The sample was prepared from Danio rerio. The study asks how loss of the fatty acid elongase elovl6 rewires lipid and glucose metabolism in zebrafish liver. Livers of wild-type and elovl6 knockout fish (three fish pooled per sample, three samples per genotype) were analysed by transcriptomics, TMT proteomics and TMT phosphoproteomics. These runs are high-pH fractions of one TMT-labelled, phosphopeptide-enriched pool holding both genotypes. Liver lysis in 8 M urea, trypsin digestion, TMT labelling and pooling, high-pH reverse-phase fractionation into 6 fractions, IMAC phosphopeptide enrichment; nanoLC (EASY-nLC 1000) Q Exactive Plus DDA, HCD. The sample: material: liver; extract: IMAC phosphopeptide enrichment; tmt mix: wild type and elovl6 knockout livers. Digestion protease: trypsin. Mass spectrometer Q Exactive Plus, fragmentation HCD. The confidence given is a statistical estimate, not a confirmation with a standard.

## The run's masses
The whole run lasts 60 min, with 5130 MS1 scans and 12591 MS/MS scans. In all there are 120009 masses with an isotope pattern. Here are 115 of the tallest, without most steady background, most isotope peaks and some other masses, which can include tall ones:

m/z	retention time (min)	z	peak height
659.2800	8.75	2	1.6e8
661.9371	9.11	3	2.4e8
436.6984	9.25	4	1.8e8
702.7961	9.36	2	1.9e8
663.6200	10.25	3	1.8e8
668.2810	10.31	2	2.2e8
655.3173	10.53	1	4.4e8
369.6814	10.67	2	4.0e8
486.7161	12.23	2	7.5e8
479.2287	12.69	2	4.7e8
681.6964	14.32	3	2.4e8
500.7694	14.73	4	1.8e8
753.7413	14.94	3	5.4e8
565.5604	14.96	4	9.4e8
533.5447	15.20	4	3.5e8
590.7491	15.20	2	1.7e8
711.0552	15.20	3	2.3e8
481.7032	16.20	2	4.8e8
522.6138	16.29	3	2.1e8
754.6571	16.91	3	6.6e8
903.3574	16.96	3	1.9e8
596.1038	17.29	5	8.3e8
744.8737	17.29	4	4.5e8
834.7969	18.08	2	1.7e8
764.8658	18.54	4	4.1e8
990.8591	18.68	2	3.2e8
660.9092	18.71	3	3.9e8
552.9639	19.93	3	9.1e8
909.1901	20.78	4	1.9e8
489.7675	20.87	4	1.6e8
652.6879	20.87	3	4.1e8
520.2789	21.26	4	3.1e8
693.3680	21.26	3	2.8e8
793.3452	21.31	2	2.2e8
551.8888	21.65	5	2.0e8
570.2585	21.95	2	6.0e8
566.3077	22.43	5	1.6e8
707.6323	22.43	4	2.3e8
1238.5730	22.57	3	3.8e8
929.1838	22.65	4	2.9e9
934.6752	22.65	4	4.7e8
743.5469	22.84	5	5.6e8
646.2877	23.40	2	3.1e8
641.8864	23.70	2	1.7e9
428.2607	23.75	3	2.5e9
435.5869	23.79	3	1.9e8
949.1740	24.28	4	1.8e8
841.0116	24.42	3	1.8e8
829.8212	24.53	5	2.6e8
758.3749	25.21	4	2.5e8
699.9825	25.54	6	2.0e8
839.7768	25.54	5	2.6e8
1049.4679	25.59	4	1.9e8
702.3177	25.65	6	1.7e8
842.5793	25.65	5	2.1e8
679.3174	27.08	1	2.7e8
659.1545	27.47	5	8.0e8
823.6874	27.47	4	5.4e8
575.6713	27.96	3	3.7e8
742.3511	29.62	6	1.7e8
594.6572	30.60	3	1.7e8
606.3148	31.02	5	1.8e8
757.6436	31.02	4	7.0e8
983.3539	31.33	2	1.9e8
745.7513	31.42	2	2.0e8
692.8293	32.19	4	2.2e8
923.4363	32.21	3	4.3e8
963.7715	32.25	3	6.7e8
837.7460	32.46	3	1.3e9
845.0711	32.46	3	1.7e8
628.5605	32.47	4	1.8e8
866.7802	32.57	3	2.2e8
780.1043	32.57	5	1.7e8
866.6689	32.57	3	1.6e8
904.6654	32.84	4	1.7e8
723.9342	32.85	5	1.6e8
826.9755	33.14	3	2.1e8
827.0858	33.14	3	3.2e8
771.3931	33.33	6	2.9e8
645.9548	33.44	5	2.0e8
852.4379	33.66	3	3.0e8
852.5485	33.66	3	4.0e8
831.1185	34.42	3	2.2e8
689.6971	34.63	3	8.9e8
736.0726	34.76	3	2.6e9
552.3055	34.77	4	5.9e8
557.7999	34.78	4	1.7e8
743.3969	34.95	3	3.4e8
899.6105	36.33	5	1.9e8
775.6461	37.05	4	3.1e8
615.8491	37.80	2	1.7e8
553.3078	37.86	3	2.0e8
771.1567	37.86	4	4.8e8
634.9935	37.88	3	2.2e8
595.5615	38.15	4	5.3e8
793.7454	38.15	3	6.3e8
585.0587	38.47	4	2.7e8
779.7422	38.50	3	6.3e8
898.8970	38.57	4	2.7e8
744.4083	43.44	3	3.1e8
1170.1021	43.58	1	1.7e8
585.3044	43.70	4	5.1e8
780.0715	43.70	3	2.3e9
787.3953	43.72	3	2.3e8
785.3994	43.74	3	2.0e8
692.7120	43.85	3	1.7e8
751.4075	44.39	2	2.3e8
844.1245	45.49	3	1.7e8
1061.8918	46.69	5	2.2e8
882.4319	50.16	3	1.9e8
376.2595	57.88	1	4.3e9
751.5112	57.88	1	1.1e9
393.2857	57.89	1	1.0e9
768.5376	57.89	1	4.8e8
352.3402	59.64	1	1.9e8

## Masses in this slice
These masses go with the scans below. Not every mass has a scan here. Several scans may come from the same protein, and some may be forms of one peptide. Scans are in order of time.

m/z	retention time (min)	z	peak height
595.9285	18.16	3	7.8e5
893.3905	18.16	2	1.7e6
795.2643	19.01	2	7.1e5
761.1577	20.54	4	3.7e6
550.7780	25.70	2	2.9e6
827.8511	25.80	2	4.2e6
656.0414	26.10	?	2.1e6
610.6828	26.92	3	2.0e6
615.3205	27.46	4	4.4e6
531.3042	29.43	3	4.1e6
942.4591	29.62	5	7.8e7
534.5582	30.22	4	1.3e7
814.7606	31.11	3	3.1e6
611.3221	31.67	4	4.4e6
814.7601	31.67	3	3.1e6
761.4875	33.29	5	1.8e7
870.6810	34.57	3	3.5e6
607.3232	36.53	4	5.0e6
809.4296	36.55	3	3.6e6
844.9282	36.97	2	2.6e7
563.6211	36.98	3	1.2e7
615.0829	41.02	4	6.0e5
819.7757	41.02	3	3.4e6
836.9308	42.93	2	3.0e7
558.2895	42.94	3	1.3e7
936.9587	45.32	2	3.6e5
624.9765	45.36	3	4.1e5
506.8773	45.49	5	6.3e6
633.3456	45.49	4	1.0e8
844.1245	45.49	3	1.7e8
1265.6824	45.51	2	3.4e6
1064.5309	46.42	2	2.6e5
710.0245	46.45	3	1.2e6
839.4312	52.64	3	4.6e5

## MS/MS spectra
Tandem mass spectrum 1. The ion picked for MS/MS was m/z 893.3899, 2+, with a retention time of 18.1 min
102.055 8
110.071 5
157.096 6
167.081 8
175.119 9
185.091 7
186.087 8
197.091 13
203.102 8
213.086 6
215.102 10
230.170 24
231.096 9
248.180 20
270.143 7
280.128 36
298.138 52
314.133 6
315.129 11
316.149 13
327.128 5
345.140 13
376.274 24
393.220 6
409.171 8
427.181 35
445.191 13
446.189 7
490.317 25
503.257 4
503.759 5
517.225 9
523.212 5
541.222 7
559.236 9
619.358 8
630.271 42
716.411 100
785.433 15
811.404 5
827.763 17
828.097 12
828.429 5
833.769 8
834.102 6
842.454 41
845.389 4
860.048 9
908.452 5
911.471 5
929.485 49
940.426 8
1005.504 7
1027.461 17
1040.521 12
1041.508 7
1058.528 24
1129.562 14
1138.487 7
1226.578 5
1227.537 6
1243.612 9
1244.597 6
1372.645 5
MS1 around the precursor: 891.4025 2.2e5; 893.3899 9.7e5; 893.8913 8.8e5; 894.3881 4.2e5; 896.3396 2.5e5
Identified fragments:
376.274 → y1
490.317 → y2
619.358 → y3
716.411 → y4
940.426 → y6
1027.461 → y7
1227.537 → y9
215.102 → b2
316.149 → b3
445.191 → b4
559.236 → b5
630.271 → b6
785.433 → y5-H3PO4
842.454 → y6-H3PO4
929.485 → y7-H3PO4
1058.528 → y8-H3PO4
1138.487 → y8-H2O
1129.562 → y9-H3PO4
1243.612 → y10-H3PO4
1372.645 → y11-H3PO4
197.091 → b2-H2O
298.138 → b3-H2O
427.181 → b4-H2O
541.222 → b5-H2O
185.091 → internal TT-H2O
186.087 → internal NA
203.102 → internal TT
213.086 → internal TE-H2O
231.096 → internal TE
315.129 → internal ENA
327.128 → internal TEN-H2O
345.140 → internal TEN
446.189 → internal TTEN
102.055 → immonium E
230.170 → intact tag
First choice: [+42.0106]-ATTENAESGS[+79.9663]PENK[+229.1629] (confidence 0.99)
From: Density-regulated protein (denr, Q6DH65)

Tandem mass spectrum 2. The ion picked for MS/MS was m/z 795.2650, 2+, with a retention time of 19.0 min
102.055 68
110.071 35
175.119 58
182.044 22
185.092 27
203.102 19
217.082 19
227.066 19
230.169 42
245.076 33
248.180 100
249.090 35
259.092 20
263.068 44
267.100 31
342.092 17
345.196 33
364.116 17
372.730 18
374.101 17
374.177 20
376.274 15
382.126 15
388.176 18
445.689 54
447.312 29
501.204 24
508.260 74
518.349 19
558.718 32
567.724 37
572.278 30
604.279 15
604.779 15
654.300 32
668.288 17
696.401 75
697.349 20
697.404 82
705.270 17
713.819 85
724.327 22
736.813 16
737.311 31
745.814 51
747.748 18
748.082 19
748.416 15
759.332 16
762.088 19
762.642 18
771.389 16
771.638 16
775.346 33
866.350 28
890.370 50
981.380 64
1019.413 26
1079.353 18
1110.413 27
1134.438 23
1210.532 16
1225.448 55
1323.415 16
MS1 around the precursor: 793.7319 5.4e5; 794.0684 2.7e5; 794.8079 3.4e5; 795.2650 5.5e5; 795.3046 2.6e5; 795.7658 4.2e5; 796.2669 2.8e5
Identified fragments:
267.100 → y2
382.126 → y3
345.196 → b1
508.260 → b2
668.288 → b3
1079.353 → b6
1323.415 → b8
102.055 → y1-H2O
203.102 → y2-CH4SO
249.090 → y2-H2O
364.116 → y3-H2O
737.311 → b4-H3PO4
866.350 → b5-H3PO4
981.380 → b6-H3PO4
1110.413 → b7-H3PO4
1225.448 → b8-H3PO4
230.169 → intact tag
First choice: [+229.1629]-DYC[+57.0215]S[+79.9663]EDEDM[+15.9949]T (confidence 0.99)
From: Uncharacterized protein LOC406337 isoform 1 (wu:fd60c05, Q6AZ99)

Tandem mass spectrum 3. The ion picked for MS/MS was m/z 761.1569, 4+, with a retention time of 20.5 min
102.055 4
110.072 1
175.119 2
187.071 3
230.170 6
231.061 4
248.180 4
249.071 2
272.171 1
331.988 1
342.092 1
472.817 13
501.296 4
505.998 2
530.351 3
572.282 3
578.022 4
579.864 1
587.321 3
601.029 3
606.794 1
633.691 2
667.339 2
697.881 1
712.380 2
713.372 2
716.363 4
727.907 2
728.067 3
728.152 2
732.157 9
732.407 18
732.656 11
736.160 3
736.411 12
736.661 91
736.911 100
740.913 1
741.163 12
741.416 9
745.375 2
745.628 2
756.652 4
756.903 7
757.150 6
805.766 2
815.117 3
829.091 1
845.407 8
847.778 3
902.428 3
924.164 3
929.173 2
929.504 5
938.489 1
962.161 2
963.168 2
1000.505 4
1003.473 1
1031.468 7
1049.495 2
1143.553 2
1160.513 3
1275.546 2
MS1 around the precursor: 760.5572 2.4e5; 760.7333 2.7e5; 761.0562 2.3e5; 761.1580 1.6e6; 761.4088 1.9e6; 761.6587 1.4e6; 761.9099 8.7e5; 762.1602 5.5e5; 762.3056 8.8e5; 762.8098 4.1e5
Identified fragments:
530.351 → y3
472.817 → y5 2+
579.864 → y7 2+
505.998 → y8 3+
578.022 → y10 3+
633.691 → y11 3+
847.778 → y17 3+
501.296 → b2
1143.553 → b8
572.282 → b8 2+
1049.495 → b14 2+
606.794 → b9-H3PO4 2+
1000.505 → b14-H3PO4 2+
736.661 → p-H3PO4 4+
756.652 → p-H2O 4+
756.903 → p-NH3 4+
102.055 → immonium E
230.170 → intact tag
736.911 → p-H3PO4 4+ isotope
757.150 → p-NH3 4+ isotope
First choice: [+229.1629]-RDPTQNSDS[+79.9663]SEK[+229.1629]VDGK[+229.1629]PGK[+229.1629] (confidence 0.80) or [+229.1629]-RDPTQNSDSS[+79.9663]EK[+229.1629]VDGK[+229.1629]PGK[+229.1629] (confidence 0.10)
From: Small membrane A-kinase anchor protein (P0C8S0)

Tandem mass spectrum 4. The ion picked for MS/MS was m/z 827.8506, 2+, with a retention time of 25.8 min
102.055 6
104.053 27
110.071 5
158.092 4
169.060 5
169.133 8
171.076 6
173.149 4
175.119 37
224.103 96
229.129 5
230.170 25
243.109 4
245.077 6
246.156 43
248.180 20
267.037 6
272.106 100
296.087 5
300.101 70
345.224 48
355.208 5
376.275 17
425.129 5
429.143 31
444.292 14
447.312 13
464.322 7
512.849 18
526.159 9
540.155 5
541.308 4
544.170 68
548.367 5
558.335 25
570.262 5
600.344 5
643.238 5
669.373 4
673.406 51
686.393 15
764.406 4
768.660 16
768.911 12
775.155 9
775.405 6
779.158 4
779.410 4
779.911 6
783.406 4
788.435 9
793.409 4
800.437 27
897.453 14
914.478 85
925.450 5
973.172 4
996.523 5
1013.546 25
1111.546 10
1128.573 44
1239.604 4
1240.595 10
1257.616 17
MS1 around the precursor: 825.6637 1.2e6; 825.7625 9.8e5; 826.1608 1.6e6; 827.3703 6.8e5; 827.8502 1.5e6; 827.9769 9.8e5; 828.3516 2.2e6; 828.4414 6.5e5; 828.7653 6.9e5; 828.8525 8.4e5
Identified fragments:
175.119 → y1
246.156 → y2
345.224 → y3
444.292 → y4
558.335 → y5
686.393 → y6
800.437 → y7
914.478 → y8
1013.546 → y9
1128.573 → y10
1257.616 → y11
267.037 → b2
158.092 → y1-NH3
229.129 → y2-NH3
541.308 → y5-NH3
669.373 → y6-NH3
783.406 → y7-NH3
897.453 → y8-NH3
996.523 → y9-NH3
1111.546 → y10-NH3
1239.604 → y11-H2O
1240.595 → y11-NH3
169.060 → b2-H3PO4
300.101 → b3-H3PO4
429.143 → b4-H3PO4
544.170 → b5-H3PO4
643.238 → b6-H3PO4
243.109 → internal NQ
245.077 → internal ED
102.055 → immonium E
104.053 → immonium M
First choice: [+42.0106]-GS[+79.9663]MEDVNNQNVVAR (confidence 0.99)
From: Perilipin (plin2, F1QWT0)

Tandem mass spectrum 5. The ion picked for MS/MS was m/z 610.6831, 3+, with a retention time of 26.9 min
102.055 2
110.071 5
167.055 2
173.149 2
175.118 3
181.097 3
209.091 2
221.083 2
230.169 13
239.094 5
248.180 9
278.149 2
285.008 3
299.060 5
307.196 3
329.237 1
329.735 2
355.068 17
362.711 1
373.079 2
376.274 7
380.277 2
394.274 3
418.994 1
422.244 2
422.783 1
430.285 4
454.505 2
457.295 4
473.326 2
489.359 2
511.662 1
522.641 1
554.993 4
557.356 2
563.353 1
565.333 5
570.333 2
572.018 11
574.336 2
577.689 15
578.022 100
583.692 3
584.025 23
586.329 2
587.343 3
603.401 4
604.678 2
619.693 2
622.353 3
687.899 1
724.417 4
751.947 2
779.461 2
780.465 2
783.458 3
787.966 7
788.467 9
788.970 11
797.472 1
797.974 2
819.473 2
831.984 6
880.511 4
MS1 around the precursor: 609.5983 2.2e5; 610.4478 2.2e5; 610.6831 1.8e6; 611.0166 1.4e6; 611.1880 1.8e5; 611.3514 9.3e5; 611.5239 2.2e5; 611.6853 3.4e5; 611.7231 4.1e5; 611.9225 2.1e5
Identified fragments:
376.274 → y1
489.359 → y2
603.401 → y3
819.473 → y5
394.274 → b3 2+
422.783 → b4 2+
457.295 → b5-H3PO4 2+
565.333 → b7-H3PO4 2+
622.353 → b8-H3PO4 2+
578.022 → p-H3PO4 3+
604.678 → p-H2O 3+
230.169 → intact tag
First choice: [+229.1629]-SK[+229.1629]IGS[+79.9663]TDNIK[+229.1629] (confidence 0.98)
From: Uncharacterized protein isoform X1 (LOC100001114, A0AC58ISR3)

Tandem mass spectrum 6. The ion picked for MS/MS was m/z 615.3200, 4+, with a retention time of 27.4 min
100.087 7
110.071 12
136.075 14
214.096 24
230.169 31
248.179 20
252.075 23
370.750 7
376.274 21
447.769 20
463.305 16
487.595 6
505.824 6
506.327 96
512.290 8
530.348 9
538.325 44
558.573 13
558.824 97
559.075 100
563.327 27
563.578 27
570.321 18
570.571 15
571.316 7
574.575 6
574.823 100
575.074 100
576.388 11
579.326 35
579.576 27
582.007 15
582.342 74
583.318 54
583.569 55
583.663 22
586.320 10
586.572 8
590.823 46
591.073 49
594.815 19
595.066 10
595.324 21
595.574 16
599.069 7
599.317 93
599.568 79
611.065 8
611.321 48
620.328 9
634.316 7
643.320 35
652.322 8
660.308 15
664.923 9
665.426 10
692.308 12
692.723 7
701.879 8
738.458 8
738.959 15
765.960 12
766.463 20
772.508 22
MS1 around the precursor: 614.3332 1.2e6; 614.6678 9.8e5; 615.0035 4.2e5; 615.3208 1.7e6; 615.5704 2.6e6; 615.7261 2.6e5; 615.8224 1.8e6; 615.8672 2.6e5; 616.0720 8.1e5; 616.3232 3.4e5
Identified fragments:
376.274 → y1
463.305 → y2
576.388 → y3
772.508 → y5
538.325 → y7 2+
692.308 → b9 2+
506.327 → y7-CH4SO 2+
447.769 → b6-H3PO4 2+
512.290 → b7-H3PO4 2+
643.320 → b9-H3PO4 2+
590.823 → p-H3PO4 4+
599.317 → p-CH4SO 4+
611.065 → p-NH3 4+
230.169 → intact tag
591.073 → p-H3PO4 4+ isotope
599.568 → p-CH4SO 4+ isotope
First choice: [+229.1629]-LTRPQS[+79.9663]EM[+15.9949]DM[+15.9949]RPVLSK[+229.1629] (confidence 0.45) or [+229.1629]-LT[+79.9663]RPQSEM[+15.9949]DM[+15.9949]RPVLSK[+229.1629] (confidence 0.40)
From: Phosphatase and actin regulator 4 (phactr4a, A0AB13A991)

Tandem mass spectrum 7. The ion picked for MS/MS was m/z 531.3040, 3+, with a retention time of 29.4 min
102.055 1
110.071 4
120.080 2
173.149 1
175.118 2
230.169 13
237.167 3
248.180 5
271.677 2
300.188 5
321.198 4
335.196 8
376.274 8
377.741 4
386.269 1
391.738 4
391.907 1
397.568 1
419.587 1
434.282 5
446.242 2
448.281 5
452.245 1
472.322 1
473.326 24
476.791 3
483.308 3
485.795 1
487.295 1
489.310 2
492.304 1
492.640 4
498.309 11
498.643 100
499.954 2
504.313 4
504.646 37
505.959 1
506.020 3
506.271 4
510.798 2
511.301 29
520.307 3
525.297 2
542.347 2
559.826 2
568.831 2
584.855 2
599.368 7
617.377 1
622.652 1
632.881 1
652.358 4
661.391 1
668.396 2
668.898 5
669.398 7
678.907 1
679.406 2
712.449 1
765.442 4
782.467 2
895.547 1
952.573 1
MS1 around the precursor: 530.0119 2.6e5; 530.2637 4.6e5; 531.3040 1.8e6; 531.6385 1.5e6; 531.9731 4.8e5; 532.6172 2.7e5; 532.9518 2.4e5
Identified fragments:
376.274 → y1
473.326 → y2
237.167 → y2 2+
386.269 → b1
335.196 → b4 2+
782.467 → b5
391.738 → b5 2+
895.547 → b6
448.281 → b6 2+
952.573 → b7
476.791 → b7 2+
542.347 → y3-H3PO4
271.677 → y3-H3PO4 2+
599.368 → y4-H3PO4
300.188 → y4-H3PO4 2+
712.449 → y5-H3PO4
652.358 → b4-NH3
765.442 → b5-NH3
511.301 → b8-H3PO4 2+
559.826 → b9-H3PO4 2+
498.643 → p-H3PO4 3+
525.297 → p-H2O 3+
102.055 → immonium E
230.169 → intact tag
First choice: [+229.1629]-RPGELLGS[+79.9663]PK[+229.1629] (confidence 0.99)
From: Centrosomal protein 43 (cep43, A0A8M9PSK8)

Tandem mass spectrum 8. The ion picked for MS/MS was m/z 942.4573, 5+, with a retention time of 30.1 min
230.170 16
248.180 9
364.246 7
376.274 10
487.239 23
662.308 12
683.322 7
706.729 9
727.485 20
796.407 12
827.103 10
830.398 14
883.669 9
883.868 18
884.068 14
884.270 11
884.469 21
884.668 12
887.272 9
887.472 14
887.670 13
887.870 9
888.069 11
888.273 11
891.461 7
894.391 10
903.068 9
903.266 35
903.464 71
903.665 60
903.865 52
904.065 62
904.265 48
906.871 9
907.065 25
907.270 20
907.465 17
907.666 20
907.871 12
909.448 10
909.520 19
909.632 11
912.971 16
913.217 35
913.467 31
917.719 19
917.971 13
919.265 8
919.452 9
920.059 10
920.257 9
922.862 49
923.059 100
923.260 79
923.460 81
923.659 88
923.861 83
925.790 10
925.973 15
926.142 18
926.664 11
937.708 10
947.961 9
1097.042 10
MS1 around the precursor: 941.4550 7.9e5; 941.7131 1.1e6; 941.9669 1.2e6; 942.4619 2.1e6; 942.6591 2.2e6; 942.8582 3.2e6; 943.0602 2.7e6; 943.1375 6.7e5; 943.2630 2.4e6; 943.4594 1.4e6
Identified fragments: none
First choice: none found

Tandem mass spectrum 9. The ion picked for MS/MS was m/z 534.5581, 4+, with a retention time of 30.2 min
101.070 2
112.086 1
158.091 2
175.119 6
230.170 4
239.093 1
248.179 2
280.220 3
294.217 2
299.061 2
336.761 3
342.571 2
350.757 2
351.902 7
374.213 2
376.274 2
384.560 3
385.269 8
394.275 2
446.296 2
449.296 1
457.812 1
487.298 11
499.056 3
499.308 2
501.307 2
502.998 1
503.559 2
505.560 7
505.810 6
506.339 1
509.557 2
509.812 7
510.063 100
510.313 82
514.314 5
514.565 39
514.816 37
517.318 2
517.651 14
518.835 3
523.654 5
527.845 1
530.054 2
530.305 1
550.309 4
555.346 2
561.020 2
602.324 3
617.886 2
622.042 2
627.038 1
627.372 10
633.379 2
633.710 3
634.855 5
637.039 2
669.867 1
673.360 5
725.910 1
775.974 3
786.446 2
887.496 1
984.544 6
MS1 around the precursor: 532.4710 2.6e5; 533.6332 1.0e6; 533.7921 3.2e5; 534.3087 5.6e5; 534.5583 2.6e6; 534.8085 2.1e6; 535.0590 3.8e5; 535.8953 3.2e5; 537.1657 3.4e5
Identified fragments:
175.119 → y1
374.213 → y3
487.298 → y4
602.324 → y5
673.360 → y6
786.446 → y7
887.496 → y8
984.544 → y9
634.855 → y11 2+
294.217 → b1 2+
350.757 → b2 2+
384.560 → b5 3+
550.309 → b10 3+
158.091 → y1-NH3
725.910 → y13-H3PO4 2+
385.269 → b3-H3PO4 2+
449.296 → b4-H3PO4 2+
775.974 → b10-H3PO4 2+
510.063 → p-H3PO4 4+
530.054 → p-H2O 4+
530.305 → p-NH3 4+
101.070 → immonium Q
112.086 → immonium R-NH3
230.170 → intact tag
510.313 → p-H3PO4 4+ isotope
First choice: [+229.1629]-K[+229.1629]LS[+79.9663]QRPTIADLQAR (confidence 0.99)
From: Phosphatase and actin regulator 4 (phactr4a, A0AB13A991)

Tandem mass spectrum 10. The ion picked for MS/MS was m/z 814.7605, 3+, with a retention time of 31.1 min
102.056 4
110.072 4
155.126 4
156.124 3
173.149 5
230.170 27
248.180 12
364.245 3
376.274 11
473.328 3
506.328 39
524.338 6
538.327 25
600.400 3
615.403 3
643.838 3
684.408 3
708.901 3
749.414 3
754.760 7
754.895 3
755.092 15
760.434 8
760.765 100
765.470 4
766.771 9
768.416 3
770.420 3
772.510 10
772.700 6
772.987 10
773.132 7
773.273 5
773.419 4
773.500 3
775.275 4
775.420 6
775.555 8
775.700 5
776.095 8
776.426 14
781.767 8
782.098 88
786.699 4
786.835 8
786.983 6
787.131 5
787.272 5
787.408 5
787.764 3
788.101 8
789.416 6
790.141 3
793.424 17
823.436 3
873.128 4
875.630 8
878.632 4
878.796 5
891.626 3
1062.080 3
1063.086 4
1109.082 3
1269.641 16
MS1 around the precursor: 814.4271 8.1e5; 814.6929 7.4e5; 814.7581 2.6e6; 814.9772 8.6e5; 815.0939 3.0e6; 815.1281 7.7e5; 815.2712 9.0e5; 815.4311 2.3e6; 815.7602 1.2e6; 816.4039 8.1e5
Identified fragments:
376.274 → y1
772.510 → y5
538.327 → y7 2+
600.400 → b3
506.328 → y7-CH4SO 2+
1269.641 → b9-H3PO4
782.098 → p-H3PO4 3+
793.424 → p-CH4SO 3+
102.056 → immonium E
230.170 → intact tag
First choice: [+229.1629]-LTRPQS[+79.9663]EMDM[+15.9949]RPVLSK[+229.1629] (confidence 0.80) or [+229.1629]-LT[+79.9663]RPQSEMDM[+15.9949]RPVLSK[+229.1629] (confidence 0.05)
From: Phosphatase and actin regulator 4 (phactr4a, A0AB13A991)

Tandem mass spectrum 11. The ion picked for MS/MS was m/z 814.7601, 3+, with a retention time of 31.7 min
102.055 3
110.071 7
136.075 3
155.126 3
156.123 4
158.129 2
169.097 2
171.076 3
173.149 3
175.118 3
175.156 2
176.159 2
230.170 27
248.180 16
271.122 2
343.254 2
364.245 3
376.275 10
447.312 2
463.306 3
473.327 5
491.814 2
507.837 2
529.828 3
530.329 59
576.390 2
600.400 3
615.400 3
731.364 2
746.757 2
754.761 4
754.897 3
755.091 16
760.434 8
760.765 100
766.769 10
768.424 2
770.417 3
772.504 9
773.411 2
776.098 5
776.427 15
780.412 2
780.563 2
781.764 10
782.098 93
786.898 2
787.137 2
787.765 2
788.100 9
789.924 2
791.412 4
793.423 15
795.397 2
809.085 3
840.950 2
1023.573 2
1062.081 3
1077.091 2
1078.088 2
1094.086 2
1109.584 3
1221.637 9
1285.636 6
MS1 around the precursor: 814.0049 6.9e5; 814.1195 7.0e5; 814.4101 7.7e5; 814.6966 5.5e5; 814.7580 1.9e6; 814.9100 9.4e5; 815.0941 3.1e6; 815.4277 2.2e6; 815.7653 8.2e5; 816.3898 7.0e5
Identified fragments:
376.275 → y1
463.306 → y2
576.390 → y3
772.504 → y5
530.329 → y7 2+
343.254 → b1
600.400 → b3
1023.573 → b7-H3PO4
1285.636 → b9-H3PO4
786.898 → b11-H3PO4 2+
782.098 → p-H3PO4 3+
793.423 → p-CH4SO 3+
809.085 → p-NH3 3+
1221.637 → p 2+
102.055 → immonium E
230.170 → intact tag
First choice: [+229.1629]-LTRPQS[+79.9663]EM[+15.9949]DMRPVLSK[+229.1629] (confidence 0.95)
From: Phosphatase and actin regulator 4 (phactr4a, A0AB13A991)

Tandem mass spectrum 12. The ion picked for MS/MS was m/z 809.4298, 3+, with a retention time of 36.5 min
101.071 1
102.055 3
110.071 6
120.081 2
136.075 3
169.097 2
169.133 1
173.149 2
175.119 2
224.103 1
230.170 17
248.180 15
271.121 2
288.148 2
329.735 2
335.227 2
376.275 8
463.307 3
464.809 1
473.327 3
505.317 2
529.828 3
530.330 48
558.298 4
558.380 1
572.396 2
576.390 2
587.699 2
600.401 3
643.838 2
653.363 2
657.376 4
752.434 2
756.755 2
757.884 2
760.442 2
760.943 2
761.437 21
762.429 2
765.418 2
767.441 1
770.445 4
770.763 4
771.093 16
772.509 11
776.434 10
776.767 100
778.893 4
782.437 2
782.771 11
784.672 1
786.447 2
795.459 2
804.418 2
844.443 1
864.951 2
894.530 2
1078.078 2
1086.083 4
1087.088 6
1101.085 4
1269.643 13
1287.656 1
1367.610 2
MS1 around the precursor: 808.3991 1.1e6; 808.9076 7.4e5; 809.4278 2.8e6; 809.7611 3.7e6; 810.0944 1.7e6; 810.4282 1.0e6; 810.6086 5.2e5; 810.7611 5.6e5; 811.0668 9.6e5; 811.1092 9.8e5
Relative to scan 11, the neutral mass is about 15.99 Da lighter. Shared peaks include scan 11's b3, y1, y2, y3, y5 and y7 2+.
Identified fragments:
376.275 → y1
463.307 → y2
576.390 → y3
772.509 → y5
464.809 → y6 2+
530.330 → y7 2+
653.363 → y9 2+
600.401 → b3
1367.610 → b9
558.380 → y3-H2O
864.951 → y13-H3PO4 2+
894.530 → b6-H3PO4
1269.643 → b9-H3PO4
778.893 → b11-H3PO4 2+
776.767 → p-H3PO4 3+
288.148 → internal MR
101.071 → immonium Q
102.055 → immonium E
230.170 → intact tag
First choice: [+229.1629]-LTRPQS[+79.9663]EMDMRPVLSK[+229.1629] (confidence 0.98)
From: Phosphatase and actin regulator 4 (phactr4a, A0AB13A991)

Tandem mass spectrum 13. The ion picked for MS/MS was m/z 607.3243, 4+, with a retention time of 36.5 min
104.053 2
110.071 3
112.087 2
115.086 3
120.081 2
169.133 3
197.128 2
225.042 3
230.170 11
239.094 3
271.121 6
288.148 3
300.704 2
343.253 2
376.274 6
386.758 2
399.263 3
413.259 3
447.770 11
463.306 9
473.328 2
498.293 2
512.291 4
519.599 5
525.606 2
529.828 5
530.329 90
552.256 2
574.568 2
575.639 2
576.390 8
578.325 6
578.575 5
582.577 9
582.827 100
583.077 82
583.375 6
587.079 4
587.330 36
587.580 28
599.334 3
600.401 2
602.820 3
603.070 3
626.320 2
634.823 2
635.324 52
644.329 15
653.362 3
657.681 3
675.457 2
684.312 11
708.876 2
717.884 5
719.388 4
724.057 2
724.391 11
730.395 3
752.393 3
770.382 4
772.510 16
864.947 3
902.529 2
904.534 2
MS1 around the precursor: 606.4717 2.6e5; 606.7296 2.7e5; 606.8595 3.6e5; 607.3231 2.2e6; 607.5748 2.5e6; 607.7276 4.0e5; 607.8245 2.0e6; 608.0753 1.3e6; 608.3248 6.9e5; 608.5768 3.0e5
The same neutral mass as scan 12, in a different charge state and at about the same time. The peaks in common include scan 12's b3, y1, y2, y3, y5, y7 2+ and y9 2+.
Identified fragments:
376.274 → y1
463.306 → y2
576.390 → y3
675.457 → y4
772.510 → y5
386.758 → y5 2+
530.329 → y7 2+
653.362 → y9 2+
717.884 → y10 2+
343.253 → b1
600.401 → b3
300.704 → b3 2+
413.259 → b5 2+
684.312 → b9 2+
552.256 → b11 3+
708.876 → y10-H2O 2+
752.393 → y11-H3PO4 2+
864.947 → y13-H3PO4 2+
583.375 → b3-NH3
447.770 → b6-H3PO4 2+
512.291 → b7-H3PO4 2+
635.324 → b9-H3PO4 2+
582.827 → p-H3PO4 4+
602.820 → p-H2O 4+
603.070 → p-NH3 4+
169.133 → internal PV-CO
197.128 → internal PV
288.148 → internal MR
104.053 → immonium M
112.087 → immonium R-NH3
230.170 → intact tag
583.077 → p-H3PO4 4+ isotope
First choice: [+229.1629]-LTRPQS[+79.9663]EMDMRPVLSK[+229.1629] (confidence 0.99)
From: Phosphatase and actin regulator 4 (phactr4a, A0AB13A991)

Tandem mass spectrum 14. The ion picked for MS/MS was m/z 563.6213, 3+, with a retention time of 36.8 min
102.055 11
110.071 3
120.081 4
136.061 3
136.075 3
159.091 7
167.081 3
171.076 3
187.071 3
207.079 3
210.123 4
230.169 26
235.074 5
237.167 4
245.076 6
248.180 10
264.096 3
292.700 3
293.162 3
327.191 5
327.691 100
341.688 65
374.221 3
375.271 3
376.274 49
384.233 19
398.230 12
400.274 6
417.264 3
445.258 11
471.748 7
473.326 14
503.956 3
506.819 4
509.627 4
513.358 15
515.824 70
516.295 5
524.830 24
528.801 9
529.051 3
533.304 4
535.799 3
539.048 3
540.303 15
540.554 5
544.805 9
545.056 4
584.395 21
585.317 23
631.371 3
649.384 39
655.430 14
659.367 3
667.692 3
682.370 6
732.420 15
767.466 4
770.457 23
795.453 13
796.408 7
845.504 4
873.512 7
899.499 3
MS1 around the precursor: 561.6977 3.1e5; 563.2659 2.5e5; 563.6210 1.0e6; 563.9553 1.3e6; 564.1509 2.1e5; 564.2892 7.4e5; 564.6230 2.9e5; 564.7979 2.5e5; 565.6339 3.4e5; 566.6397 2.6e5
Identified fragments:
376.274 → y1
649.384 → y3
374.221 → b2
445.258 → b3
516.295 → b4
631.371 → y3-H2O
732.420 → y4-CH4SO
845.504 → y5-CH4SO
585.317 → b5-H3PO4
682.370 → b6-H3PO4
795.453 → b7-H3PO4
417.264 → a3
159.091 → immonium W
230.169 → intact tag
First choice: [+229.1629]-SGAAS[+79.9663]PLM[+15.9949]SWK[+229.1629] (confidence 0.99)
From: Uncharacterized protein isoform X1 (LOC100001114, A0AC58ISR3)

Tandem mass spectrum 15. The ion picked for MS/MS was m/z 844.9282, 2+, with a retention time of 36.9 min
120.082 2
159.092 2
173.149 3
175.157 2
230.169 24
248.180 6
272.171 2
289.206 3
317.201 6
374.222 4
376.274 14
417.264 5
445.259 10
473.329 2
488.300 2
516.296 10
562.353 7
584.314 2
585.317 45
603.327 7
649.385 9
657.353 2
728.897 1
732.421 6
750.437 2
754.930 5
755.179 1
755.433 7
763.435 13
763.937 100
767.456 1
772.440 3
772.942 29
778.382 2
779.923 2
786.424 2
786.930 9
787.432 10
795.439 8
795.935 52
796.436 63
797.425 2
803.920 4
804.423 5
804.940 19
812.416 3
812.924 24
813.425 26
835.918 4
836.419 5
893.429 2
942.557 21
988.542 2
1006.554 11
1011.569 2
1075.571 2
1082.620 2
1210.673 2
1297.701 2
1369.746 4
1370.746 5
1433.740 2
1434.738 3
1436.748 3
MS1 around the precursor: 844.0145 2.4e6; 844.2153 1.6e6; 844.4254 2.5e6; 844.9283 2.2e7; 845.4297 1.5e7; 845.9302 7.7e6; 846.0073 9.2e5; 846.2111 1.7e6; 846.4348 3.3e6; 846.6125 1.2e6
The same neutral mass as scan 14, at another charge and at about the same time. Recurring here: that scan's b2, b3, b4, y1 and y3.
Identified fragments:
376.274 → y1
562.353 → y2
649.385 → y3
1006.554 → y6
317.201 → b1
374.222 → b2
445.259 → b3
516.296 → b4
893.429 → b7
732.421 → y4-CH4SO
942.557 → y6-CH4SO
988.542 → y6-H2O
1075.571 → y7-H3PO4
585.317 → b5-H3PO4
289.206 → a1
417.264 → a3
488.300 → a4
795.935 → p-H3PO4 2+
812.924 → p-CH4SO 2+
835.918 → p-H2O 2+
836.419 → p-NH3 2+
159.092 → immonium W
230.169 → intact tag
796.436 → p-H3PO4 2+ isotope
813.425 → p-CH4SO 2+ isotope
First choice: [+229.1629]-SGAAS[+79.9663]PLM[+15.9949]SWK[+229.1629] (confidence 0.99)
From: Uncharacterized protein isoform X1 (LOC100001114, A0AC58ISR3)

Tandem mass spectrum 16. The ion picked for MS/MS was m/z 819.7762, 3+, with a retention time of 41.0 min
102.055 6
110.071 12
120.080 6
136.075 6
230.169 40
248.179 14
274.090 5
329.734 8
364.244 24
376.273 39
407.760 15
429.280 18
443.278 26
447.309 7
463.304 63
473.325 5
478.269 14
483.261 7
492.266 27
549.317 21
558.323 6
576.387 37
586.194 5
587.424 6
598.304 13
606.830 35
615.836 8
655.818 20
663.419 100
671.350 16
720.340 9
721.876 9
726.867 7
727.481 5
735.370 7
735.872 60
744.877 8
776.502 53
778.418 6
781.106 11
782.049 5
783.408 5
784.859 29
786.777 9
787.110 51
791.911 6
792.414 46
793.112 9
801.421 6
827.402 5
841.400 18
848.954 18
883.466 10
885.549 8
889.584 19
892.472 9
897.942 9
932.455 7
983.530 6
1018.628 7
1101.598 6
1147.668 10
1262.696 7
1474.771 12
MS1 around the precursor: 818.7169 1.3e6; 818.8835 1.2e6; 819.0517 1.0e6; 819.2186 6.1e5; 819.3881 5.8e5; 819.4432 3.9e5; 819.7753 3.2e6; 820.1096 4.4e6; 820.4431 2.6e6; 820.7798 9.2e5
Identified fragments:
376.273 → y1
463.304 → y2
576.387 → y3
663.419 → y4
776.502 → y5
889.584 → y6
1018.628 → y7
1147.668 → y8
1262.696 → y9
1474.771 → y11
587.424 → b1
329.734 → b2 2+
983.530 → b5
492.266 → b5 2+
598.304 → b7 2+
655.818 → b8 2+
720.340 → b9 2+
784.859 → b10 2+
841.400 → b11 2+
897.942 → b12 2+
727.481 → b3-H3PO4
364.244 → b3-H3PO4 2+
407.760 → b4-H3PO4 2+
885.549 → b5-H3PO4
443.278 → b5-H3PO4 2+
483.261 → b5-H2O 2+
549.317 → b7-H3PO4 2+
606.830 → b8-H3PO4 2+
671.350 → b9-H3PO4 2+
735.872 → b10-H3PO4 2+
792.414 → b11-H3PO4 2+
848.954 → b12-H3PO4 2+
892.472 → b13-H3PO4 2+
932.455 → b13-H2O 2+
787.110 → p-H3PO4 3+
586.194 → internal PDDEE
102.055 → immonium E
230.169 → intact tag
First choice: [+229.1629]-K[+229.1629]AS[+79.9663]SAPDDEELLSLSK[+229.1629] (confidence 0.98)
From: A-kinase anchoring protein 7 isoform X2 (akap7, A0AC58I7A1)

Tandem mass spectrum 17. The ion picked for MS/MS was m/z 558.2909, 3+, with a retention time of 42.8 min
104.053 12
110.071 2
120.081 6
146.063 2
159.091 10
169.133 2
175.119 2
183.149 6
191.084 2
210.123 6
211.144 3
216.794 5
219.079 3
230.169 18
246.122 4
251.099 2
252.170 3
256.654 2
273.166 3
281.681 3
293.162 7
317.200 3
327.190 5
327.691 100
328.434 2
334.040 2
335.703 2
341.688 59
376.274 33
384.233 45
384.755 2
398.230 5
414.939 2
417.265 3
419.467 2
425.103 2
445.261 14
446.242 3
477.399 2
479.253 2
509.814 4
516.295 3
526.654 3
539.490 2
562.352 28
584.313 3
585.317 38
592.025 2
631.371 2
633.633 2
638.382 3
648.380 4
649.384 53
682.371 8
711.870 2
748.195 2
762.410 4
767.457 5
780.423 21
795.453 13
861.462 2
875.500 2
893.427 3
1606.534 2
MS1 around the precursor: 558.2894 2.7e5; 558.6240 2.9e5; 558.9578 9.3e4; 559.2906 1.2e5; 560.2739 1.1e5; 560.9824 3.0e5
Relative to scan 15, the neutral mass is about 15.99 Da lighter. Recurring here: that scan's b1, b3, b4, b7, y1, y2 and y3.
Identified fragments:
376.274 → y1
562.352 → y2
281.681 → y2 2+
649.384 → y3
780.423 → y4
317.200 → b1
445.261 → b3
516.295 → b4
893.427 → b7
273.166 → y2-NH3 2+
631.371 → y3-H2O
762.410 → y4-H2O
875.500 → y5-H2O
585.317 → b5-H3PO4
682.371 → b6-H3PO4
795.453 → b7-H3PO4
417.265 → a3
183.149 → internal PL-CO
191.084 → internal MS-CO
211.144 → internal PL
219.079 → internal MS
104.053 → immonium M
159.091 → immonium W
230.169 → intact tag
First choice: [+229.1629]-SGAAS[+79.9663]PLMSWK[+229.1629] (confidence 0.99)
From: Uncharacterized protein isoform X1 (LOC100001114, A0AC58ISR3)

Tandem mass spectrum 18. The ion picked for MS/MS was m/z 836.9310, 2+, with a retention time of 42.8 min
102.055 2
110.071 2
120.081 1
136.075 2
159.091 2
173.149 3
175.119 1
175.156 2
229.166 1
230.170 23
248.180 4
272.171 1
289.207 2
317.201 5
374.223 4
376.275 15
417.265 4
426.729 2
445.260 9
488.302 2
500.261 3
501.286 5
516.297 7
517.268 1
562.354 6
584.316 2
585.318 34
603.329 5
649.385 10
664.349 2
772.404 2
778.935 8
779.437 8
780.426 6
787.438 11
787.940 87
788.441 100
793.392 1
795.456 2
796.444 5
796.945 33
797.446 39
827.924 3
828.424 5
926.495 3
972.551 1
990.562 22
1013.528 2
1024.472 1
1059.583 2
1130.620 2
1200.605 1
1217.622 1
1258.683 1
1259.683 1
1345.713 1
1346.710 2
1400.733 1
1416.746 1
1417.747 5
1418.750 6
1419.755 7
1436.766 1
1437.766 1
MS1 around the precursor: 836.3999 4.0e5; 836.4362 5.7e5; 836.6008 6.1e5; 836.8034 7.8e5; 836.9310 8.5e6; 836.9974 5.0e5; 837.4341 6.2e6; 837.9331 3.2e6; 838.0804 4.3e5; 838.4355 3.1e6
The same neutral mass as scan 17, at another charge and at about the same time. The peaks in common include that scan's b1, b3, b4, y1, y2, y3 and y4.
Identified fragments:
376.275 → y1
562.354 → y2
649.385 → y3
780.426 → y4
990.562 → y6
317.201 → b1
374.223 → b2
445.260 → b3
516.297 → b4
1024.472 → b8
972.551 → y6-H2O
1059.583 → y7-H3PO4
1130.620 → y8-H3PO4
1258.683 → y10-H3PO4
585.318 → b5-H3PO4
795.456 → b7-H3PO4
926.495 → b8-H3PO4
1013.528 → b9-H3PO4
289.207 → a1
417.265 → a3
488.302 → a4
787.940 → p-H3PO4 2+
827.924 → p-H2O 2+
159.091 → immonium W
230.170 → intact tag
788.441 → p-H3PO4 2+ isotope
828.424 → p-H2O 2+ isotope
1259.683 → y10-H3PO4 isotope
First choice: [+229.1629]-SGAAS[+79.9663]PLMSWK[+229.1629] (confidence 0.99)
From: Uncharacterized protein isoform X1 (LOC100001114, A0AC58ISR3)

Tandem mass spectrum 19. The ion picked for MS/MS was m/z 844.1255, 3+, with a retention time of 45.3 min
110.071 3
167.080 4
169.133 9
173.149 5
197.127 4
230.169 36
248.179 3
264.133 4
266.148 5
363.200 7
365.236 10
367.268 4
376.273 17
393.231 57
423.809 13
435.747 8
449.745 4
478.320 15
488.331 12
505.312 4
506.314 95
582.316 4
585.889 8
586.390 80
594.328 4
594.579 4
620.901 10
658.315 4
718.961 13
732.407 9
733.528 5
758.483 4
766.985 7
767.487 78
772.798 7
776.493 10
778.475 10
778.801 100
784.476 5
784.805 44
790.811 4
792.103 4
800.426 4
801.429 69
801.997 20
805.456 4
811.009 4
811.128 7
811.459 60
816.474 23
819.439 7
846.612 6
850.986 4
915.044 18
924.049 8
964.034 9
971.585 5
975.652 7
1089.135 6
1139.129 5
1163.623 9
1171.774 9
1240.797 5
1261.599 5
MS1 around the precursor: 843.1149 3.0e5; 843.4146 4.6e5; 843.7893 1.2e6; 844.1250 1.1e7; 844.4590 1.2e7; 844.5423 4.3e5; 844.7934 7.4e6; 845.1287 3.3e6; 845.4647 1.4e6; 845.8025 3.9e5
Identified fragments:
376.273 → y1
733.528 → y2
367.268 → y2 2+
846.612 → y3
423.809 → y3 2+
975.652 → y4
488.331 → y4 2+
1171.774 → y6
586.390 → y6 2+
816.474 → y10 2+
393.231 → b1
506.314 → b2
732.407 → b4
1240.797 → y7-H3PO4
620.901 → y7-H3PO4 2+
718.961 → y9-H3PO4 2+
767.487 → y10-H3PO4 2+
850.986 → y11-H3PO4 2+
964.034 → y13-H3PO4 2+
801.429 → b5-H3PO4
1261.599 → b9-H3PO4
365.236 → a1
478.320 → a2
811.459 → p-H3PO4 3+
169.133 → internal PV-CO
197.127 → internal PV
230.169 → intact tag
First choice: [+229.1629]-YIPES[+79.9663]PPVS[+79.9663]PVELK[+229.1629]K[+229.1629] (confidence 0.99)
From: cyclin-dependent kinase (cdk11b, A0A8M3BC62)

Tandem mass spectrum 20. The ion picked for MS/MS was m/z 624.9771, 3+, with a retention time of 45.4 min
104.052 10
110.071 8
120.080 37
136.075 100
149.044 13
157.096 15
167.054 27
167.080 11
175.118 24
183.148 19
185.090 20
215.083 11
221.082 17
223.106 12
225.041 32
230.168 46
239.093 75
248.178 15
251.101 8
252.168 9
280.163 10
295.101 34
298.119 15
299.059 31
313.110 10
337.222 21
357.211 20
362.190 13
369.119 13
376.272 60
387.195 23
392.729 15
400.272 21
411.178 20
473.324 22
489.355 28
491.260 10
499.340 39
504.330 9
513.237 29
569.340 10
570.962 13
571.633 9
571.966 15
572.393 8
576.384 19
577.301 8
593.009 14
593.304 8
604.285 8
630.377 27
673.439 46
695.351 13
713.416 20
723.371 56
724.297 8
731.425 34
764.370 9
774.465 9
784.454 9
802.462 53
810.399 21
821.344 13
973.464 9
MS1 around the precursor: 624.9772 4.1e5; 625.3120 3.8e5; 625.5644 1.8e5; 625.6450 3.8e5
Identified fragments:
175.118 → y1
387.195 → y3
724.297 → y6
821.344 → y7
411.178 → y7 2+
400.272 → b2
499.340 → b3
630.377 → b4
731.425 → b5
802.462 → b6
513.237 → y5-H3PO4
723.371 → y7-H3PO4
362.190 → y7-H3PO4 2+
810.399 → y8-H3PO4
973.464 → y9-H3PO4
713.416 → b5-H2O
784.454 → b6-H2O
774.465 → a6
104.052 → immonium M
136.075 → immonium Y
230.168 → intact tag
First choice: [+229.1629]-GLVMTAYSPLGS[+79.9663]PDR (confidence 0.99)
From: Aldo-keto reductase family 1 member A1-B (akr1a1b, Q568L5)

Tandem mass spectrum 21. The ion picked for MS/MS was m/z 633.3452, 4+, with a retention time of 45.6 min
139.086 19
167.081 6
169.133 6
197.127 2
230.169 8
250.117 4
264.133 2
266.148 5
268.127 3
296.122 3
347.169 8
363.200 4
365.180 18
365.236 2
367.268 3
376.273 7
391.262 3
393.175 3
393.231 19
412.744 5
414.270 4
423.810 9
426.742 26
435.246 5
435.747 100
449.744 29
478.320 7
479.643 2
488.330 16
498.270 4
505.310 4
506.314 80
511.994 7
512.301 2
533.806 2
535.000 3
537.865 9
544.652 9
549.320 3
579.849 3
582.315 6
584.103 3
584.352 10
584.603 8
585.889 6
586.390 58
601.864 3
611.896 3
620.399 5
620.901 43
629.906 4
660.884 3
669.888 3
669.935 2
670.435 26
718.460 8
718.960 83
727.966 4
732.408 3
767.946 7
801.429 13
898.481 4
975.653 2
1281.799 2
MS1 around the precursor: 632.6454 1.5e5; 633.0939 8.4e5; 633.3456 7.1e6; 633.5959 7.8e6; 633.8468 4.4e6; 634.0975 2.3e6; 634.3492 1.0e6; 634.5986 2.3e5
The same neutral mass as scan 19, at another charge and at about the same time. Shared peaks include scan 19's b2, b4, y1, y2 2+, y3 2+, y4, y4 2+ and y6 2+.
Identified fragments:
376.273 → y1
367.268 → y2 2+
423.810 → y3 2+
975.653 → y4
488.330 → y4 2+
537.865 → y5 2+
586.390 → y6 2+
391.262 → y6 3+
669.888 → y7 2+
767.946 → y9 2+
512.301 → y9 3+
544.652 → y10 3+
393.231 → b1
506.314 → b2
732.408 → b4
620.901 → y7-H3PO4 2+
660.884 → y7-H2O 2+
670.435 → y8-H3PO4 2+
718.960 → y9-H3PO4 2+
801.429 → b5-H3PO4
898.481 → b6-H3PO4
365.236 → a1
478.320 → a2
169.133 → internal PV-CO
197.127 → internal PV
230.169 → intact tag
First choice: [+229.1629]-YIPES[+79.9663]PPVS[+79.9663]PVELK[+229.1629]K[+229.1629] (confidence 0.99)
From: cyclin-dependent kinase (cdk11b, A0A8M3BC62)

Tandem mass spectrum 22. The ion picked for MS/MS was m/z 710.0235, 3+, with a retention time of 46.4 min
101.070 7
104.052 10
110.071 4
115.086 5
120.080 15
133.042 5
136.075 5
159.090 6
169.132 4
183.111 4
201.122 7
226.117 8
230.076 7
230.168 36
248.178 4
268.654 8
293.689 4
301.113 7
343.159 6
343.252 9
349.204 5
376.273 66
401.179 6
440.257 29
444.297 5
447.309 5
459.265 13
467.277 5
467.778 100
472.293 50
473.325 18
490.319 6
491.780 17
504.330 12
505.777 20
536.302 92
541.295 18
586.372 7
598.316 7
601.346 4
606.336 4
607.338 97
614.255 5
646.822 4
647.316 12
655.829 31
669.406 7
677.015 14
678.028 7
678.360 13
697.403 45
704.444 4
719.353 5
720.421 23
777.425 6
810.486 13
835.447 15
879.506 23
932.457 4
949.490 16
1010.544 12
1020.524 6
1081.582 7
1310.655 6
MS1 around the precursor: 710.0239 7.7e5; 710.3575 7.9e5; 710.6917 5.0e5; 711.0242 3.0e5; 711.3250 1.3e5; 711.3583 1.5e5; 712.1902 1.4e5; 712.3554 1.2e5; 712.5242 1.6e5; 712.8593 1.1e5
Identified fragments:
376.273 → y1
536.302 → y2
268.654 → y2 2+
607.338 → y3
720.421 → y4
835.447 → y5
949.490 → y6
1020.524 → y7
343.252 → b1
472.293 → b2
697.403 → b4
810.486 → b5
932.457 → y6-NH3
879.506 → b6-H3PO4
1010.544 → b7-H3PO4
1081.582 → b8-H3PO4
1310.655 → b10-H3PO4
444.297 → a2
669.406 → a4
226.117 → internal PQ
230.076 → internal ND
301.113 → internal AND
343.159 → internal NDL
101.070 → immonium Q
104.052 → immonium M
133.042 → immonium C(cam)
230.168 → intact tag
First choice: [+229.1629]-LEPQIS[+79.9663]MANDLAC[+57.0215]K[+229.1629] (confidence 0.99)
From: Perilipin (plin2, F1QWT0)

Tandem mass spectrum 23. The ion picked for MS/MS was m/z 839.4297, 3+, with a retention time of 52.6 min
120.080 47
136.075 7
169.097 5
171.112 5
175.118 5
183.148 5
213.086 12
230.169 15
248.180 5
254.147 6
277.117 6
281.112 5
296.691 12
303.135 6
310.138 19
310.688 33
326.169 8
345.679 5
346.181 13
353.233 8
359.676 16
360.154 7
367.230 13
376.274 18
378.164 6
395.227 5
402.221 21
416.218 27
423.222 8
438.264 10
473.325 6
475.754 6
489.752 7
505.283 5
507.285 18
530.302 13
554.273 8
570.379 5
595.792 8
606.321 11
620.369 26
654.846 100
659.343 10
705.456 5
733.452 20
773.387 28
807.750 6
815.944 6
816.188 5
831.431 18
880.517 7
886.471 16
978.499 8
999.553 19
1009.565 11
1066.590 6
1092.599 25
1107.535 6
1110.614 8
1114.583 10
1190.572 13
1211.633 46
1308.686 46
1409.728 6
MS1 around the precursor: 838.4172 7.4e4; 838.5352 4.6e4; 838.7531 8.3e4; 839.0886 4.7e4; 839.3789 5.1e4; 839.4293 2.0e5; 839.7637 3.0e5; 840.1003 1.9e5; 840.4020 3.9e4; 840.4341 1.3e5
Identified fragments:
175.118 → y1
346.181 → y4
530.302 → y6
659.343 → y7
773.387 → y8
886.471 → y9
999.553 → y10
1114.583 → y11
1211.633 → y12
606.321 → y12 2+
1308.686 → y13
654.846 → y13 2+
1409.728 → y14
438.264 → b2
303.135 → b3 2+
359.676 → b4 2+
831.431 → b5
416.218 → b5 2+
978.499 → b6
489.752 → b6 2+
1107.535 → b7
554.273 → b7 2+
507.285 → b3-H3PO4
254.147 → b3-H3PO4 2+
620.369 → b4-H3PO4
310.688 → b4-H3PO4 2+
733.452 → b5-H3PO4
367.230 → b5-H3PO4 2+
880.517 → b6-H3PO4
1009.565 → b7-H3PO4
505.283 → b7-H3PO4 2+
1110.614 → b8-H3PO4
1190.572 → b8-H2O
595.792 → b8-H2O 2+
171.112 → internal LG
213.086 → internal PD
277.117 → internal FE
310.138 → internal PPD
326.169 → internal PDL
360.154 → internal FET-H2O
378.164 → internal FET
423.222 → internal PPDL
120.080 → immonium F
230.169 → intact tag
First choice: [+229.1629]-AHS[+79.9663]LLFETPPDLINEALGGGR (confidence 0.99)
From: Phosphatase and actin regulator 4 (phactr4a, A0AB13A991)

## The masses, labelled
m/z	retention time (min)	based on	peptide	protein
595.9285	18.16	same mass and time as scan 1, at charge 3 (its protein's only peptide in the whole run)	[+42.0106]-ATTENAESGS[+79.9663]PENK[+229.1629]	denr (rests on one peptide)
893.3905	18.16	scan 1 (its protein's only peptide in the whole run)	[+42.0106]-ATTENAESGS[+79.9663]PENK[+229.1629]	denr (rests on one peptide)
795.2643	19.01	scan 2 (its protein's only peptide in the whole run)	[+229.1629]-DYC[+57.0215]S[+79.9663]EDEDM[+15.9949]T	wu:fd60c05 (rests on one peptide)
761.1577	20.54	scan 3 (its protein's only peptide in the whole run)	[+229.1629]-RDPTQNSDS[+79.9663]SEK[+229.1629]VDGK[+229.1629]PGK[+229.1629] (site uncertain)	Small membrane A-kinase anchor protein (P0C8S0) (rests on one peptide)
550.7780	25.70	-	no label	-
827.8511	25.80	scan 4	[+42.0106]-GS[+79.9663]MEDVNNQNVVAR	plin2
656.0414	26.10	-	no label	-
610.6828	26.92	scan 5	[+229.1629]-SK[+229.1629]IGS[+79.9663]TDNIK[+229.1629]	Uncharacterized protein isoform X1 (A0AC58ISR3)
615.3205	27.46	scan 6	[+229.1629]-LTRPQS[+79.9663]EM[+15.9949]DM[+15.9949]RPVLSK[+229.1629] (site uncertain)	phactr4a
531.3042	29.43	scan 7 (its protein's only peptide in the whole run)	[+229.1629]-RPGELLGS[+79.9663]PK[+229.1629]	cep43 (rests on one peptide)
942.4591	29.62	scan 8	no label	-
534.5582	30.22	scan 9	[+229.1629]-K[+229.1629]LS[+79.9663]QRPTIADLQAR	phactr4a
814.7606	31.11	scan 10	[+229.1629]-LTRPQS[+79.9663]EMDM[+15.9949]RPVLSK[+229.1629] (site uncertain)	phactr4a
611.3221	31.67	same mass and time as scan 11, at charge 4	[+229.1629]-LTRPQS[+79.9663]EM[+15.9949]DMRPVLSK[+229.1629]	phactr4a
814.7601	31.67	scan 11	[+229.1629]-LTRPQS[+79.9663]EM[+15.9949]DMRPVLSK[+229.1629]	phactr4a
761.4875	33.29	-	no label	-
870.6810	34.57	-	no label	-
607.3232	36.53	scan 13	[+229.1629]-LTRPQS[+79.9663]EMDMRPVLSK[+229.1629]	phactr4a
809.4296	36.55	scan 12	[+229.1629]-LTRPQS[+79.9663]EMDMRPVLSK[+229.1629]	phactr4a
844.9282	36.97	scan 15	[+229.1629]-SGAAS[+79.9663]PLM[+15.9949]SWK[+229.1629]	Uncharacterized protein isoform X1 (A0AC58ISR3)
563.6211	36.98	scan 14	[+229.1629]-SGAAS[+79.9663]PLM[+15.9949]SWK[+229.1629]	Uncharacterized protein isoform X1 (A0AC58ISR3)
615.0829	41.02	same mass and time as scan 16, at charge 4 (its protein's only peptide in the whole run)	[+229.1629]-K[+229.1629]AS[+79.9663]SAPDDEELLSLSK[+229.1629]	akap7 (rests on one peptide)
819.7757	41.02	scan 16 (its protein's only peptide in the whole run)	[+229.1629]-K[+229.1629]AS[+79.9663]SAPDDEELLSLSK[+229.1629]	akap7 (rests on one peptide)
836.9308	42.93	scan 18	[+229.1629]-SGAAS[+79.9663]PLMSWK[+229.1629]	Uncharacterized protein isoform X1 (A0AC58ISR3)
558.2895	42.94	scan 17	[+229.1629]-SGAAS[+79.9663]PLMSWK[+229.1629]	Uncharacterized protein isoform X1 (A0AC58ISR3)
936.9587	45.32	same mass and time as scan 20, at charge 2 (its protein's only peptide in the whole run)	[+229.1629]-GLVMTAYSPLGS[+79.9663]PDR	akr1a1b (rests on one peptide)
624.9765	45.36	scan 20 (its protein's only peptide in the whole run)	[+229.1629]-GLVMTAYSPLGS[+79.9663]PDR	akr1a1b (rests on one peptide)
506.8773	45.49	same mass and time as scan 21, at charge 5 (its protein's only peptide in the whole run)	[+229.1629]-YIPES[+79.9663]PPVS[+79.9663]PVELK[+229.1629]K[+229.1629]	cdk11b (rests on one peptide)
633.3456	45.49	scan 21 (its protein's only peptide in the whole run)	[+229.1629]-YIPES[+79.9663]PPVS[+79.9663]PVELK[+229.1629]K[+229.1629]	cdk11b (rests on one peptide)
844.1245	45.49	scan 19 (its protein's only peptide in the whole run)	[+229.1629]-YIPES[+79.9663]PPVS[+79.9663]PVELK[+229.1629]K[+229.1629]	cdk11b (rests on one peptide)
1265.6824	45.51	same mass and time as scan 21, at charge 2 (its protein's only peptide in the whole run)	[+229.1629]-YIPES[+79.9663]PPVS[+79.9663]PVELK[+229.1629]K[+229.1629]	cdk11b (rests on one peptide)
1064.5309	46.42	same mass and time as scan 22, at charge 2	[+229.1629]-LEPQIS[+79.9663]MANDLAC[+57.0215]K[+229.1629]	plin2
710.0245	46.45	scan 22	[+229.1629]-LEPQIS[+79.9663]MANDLAC[+57.0215]K[+229.1629]	plin2
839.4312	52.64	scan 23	[+229.1629]-AHS[+79.9663]LLFETPPDLINEALGGGR	phactr4a

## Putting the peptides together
- Scans 4 and 22: 2 peptides of Perilipin (plin2, F1QWT0). These scans cover residues 18-31 and 88-101 of its 444 residues.
- Scans 5, 14, 15, 17 and 18: 2 peptides of Uncharacterized protein isoform X1 (LOC100001114, A0AC58ISR3). These scans cover residues 76-86 and 1037-1046 of its 1237 residues.
- Scans 6, 9, 10, 11, 12, 13 and 23: 3 peptides of Phosphatase and actin regulator 4 (phactr4a, A0AB13A991). These scans cover residues 347-362, 773-793 and 980-993 of its 1056 residues.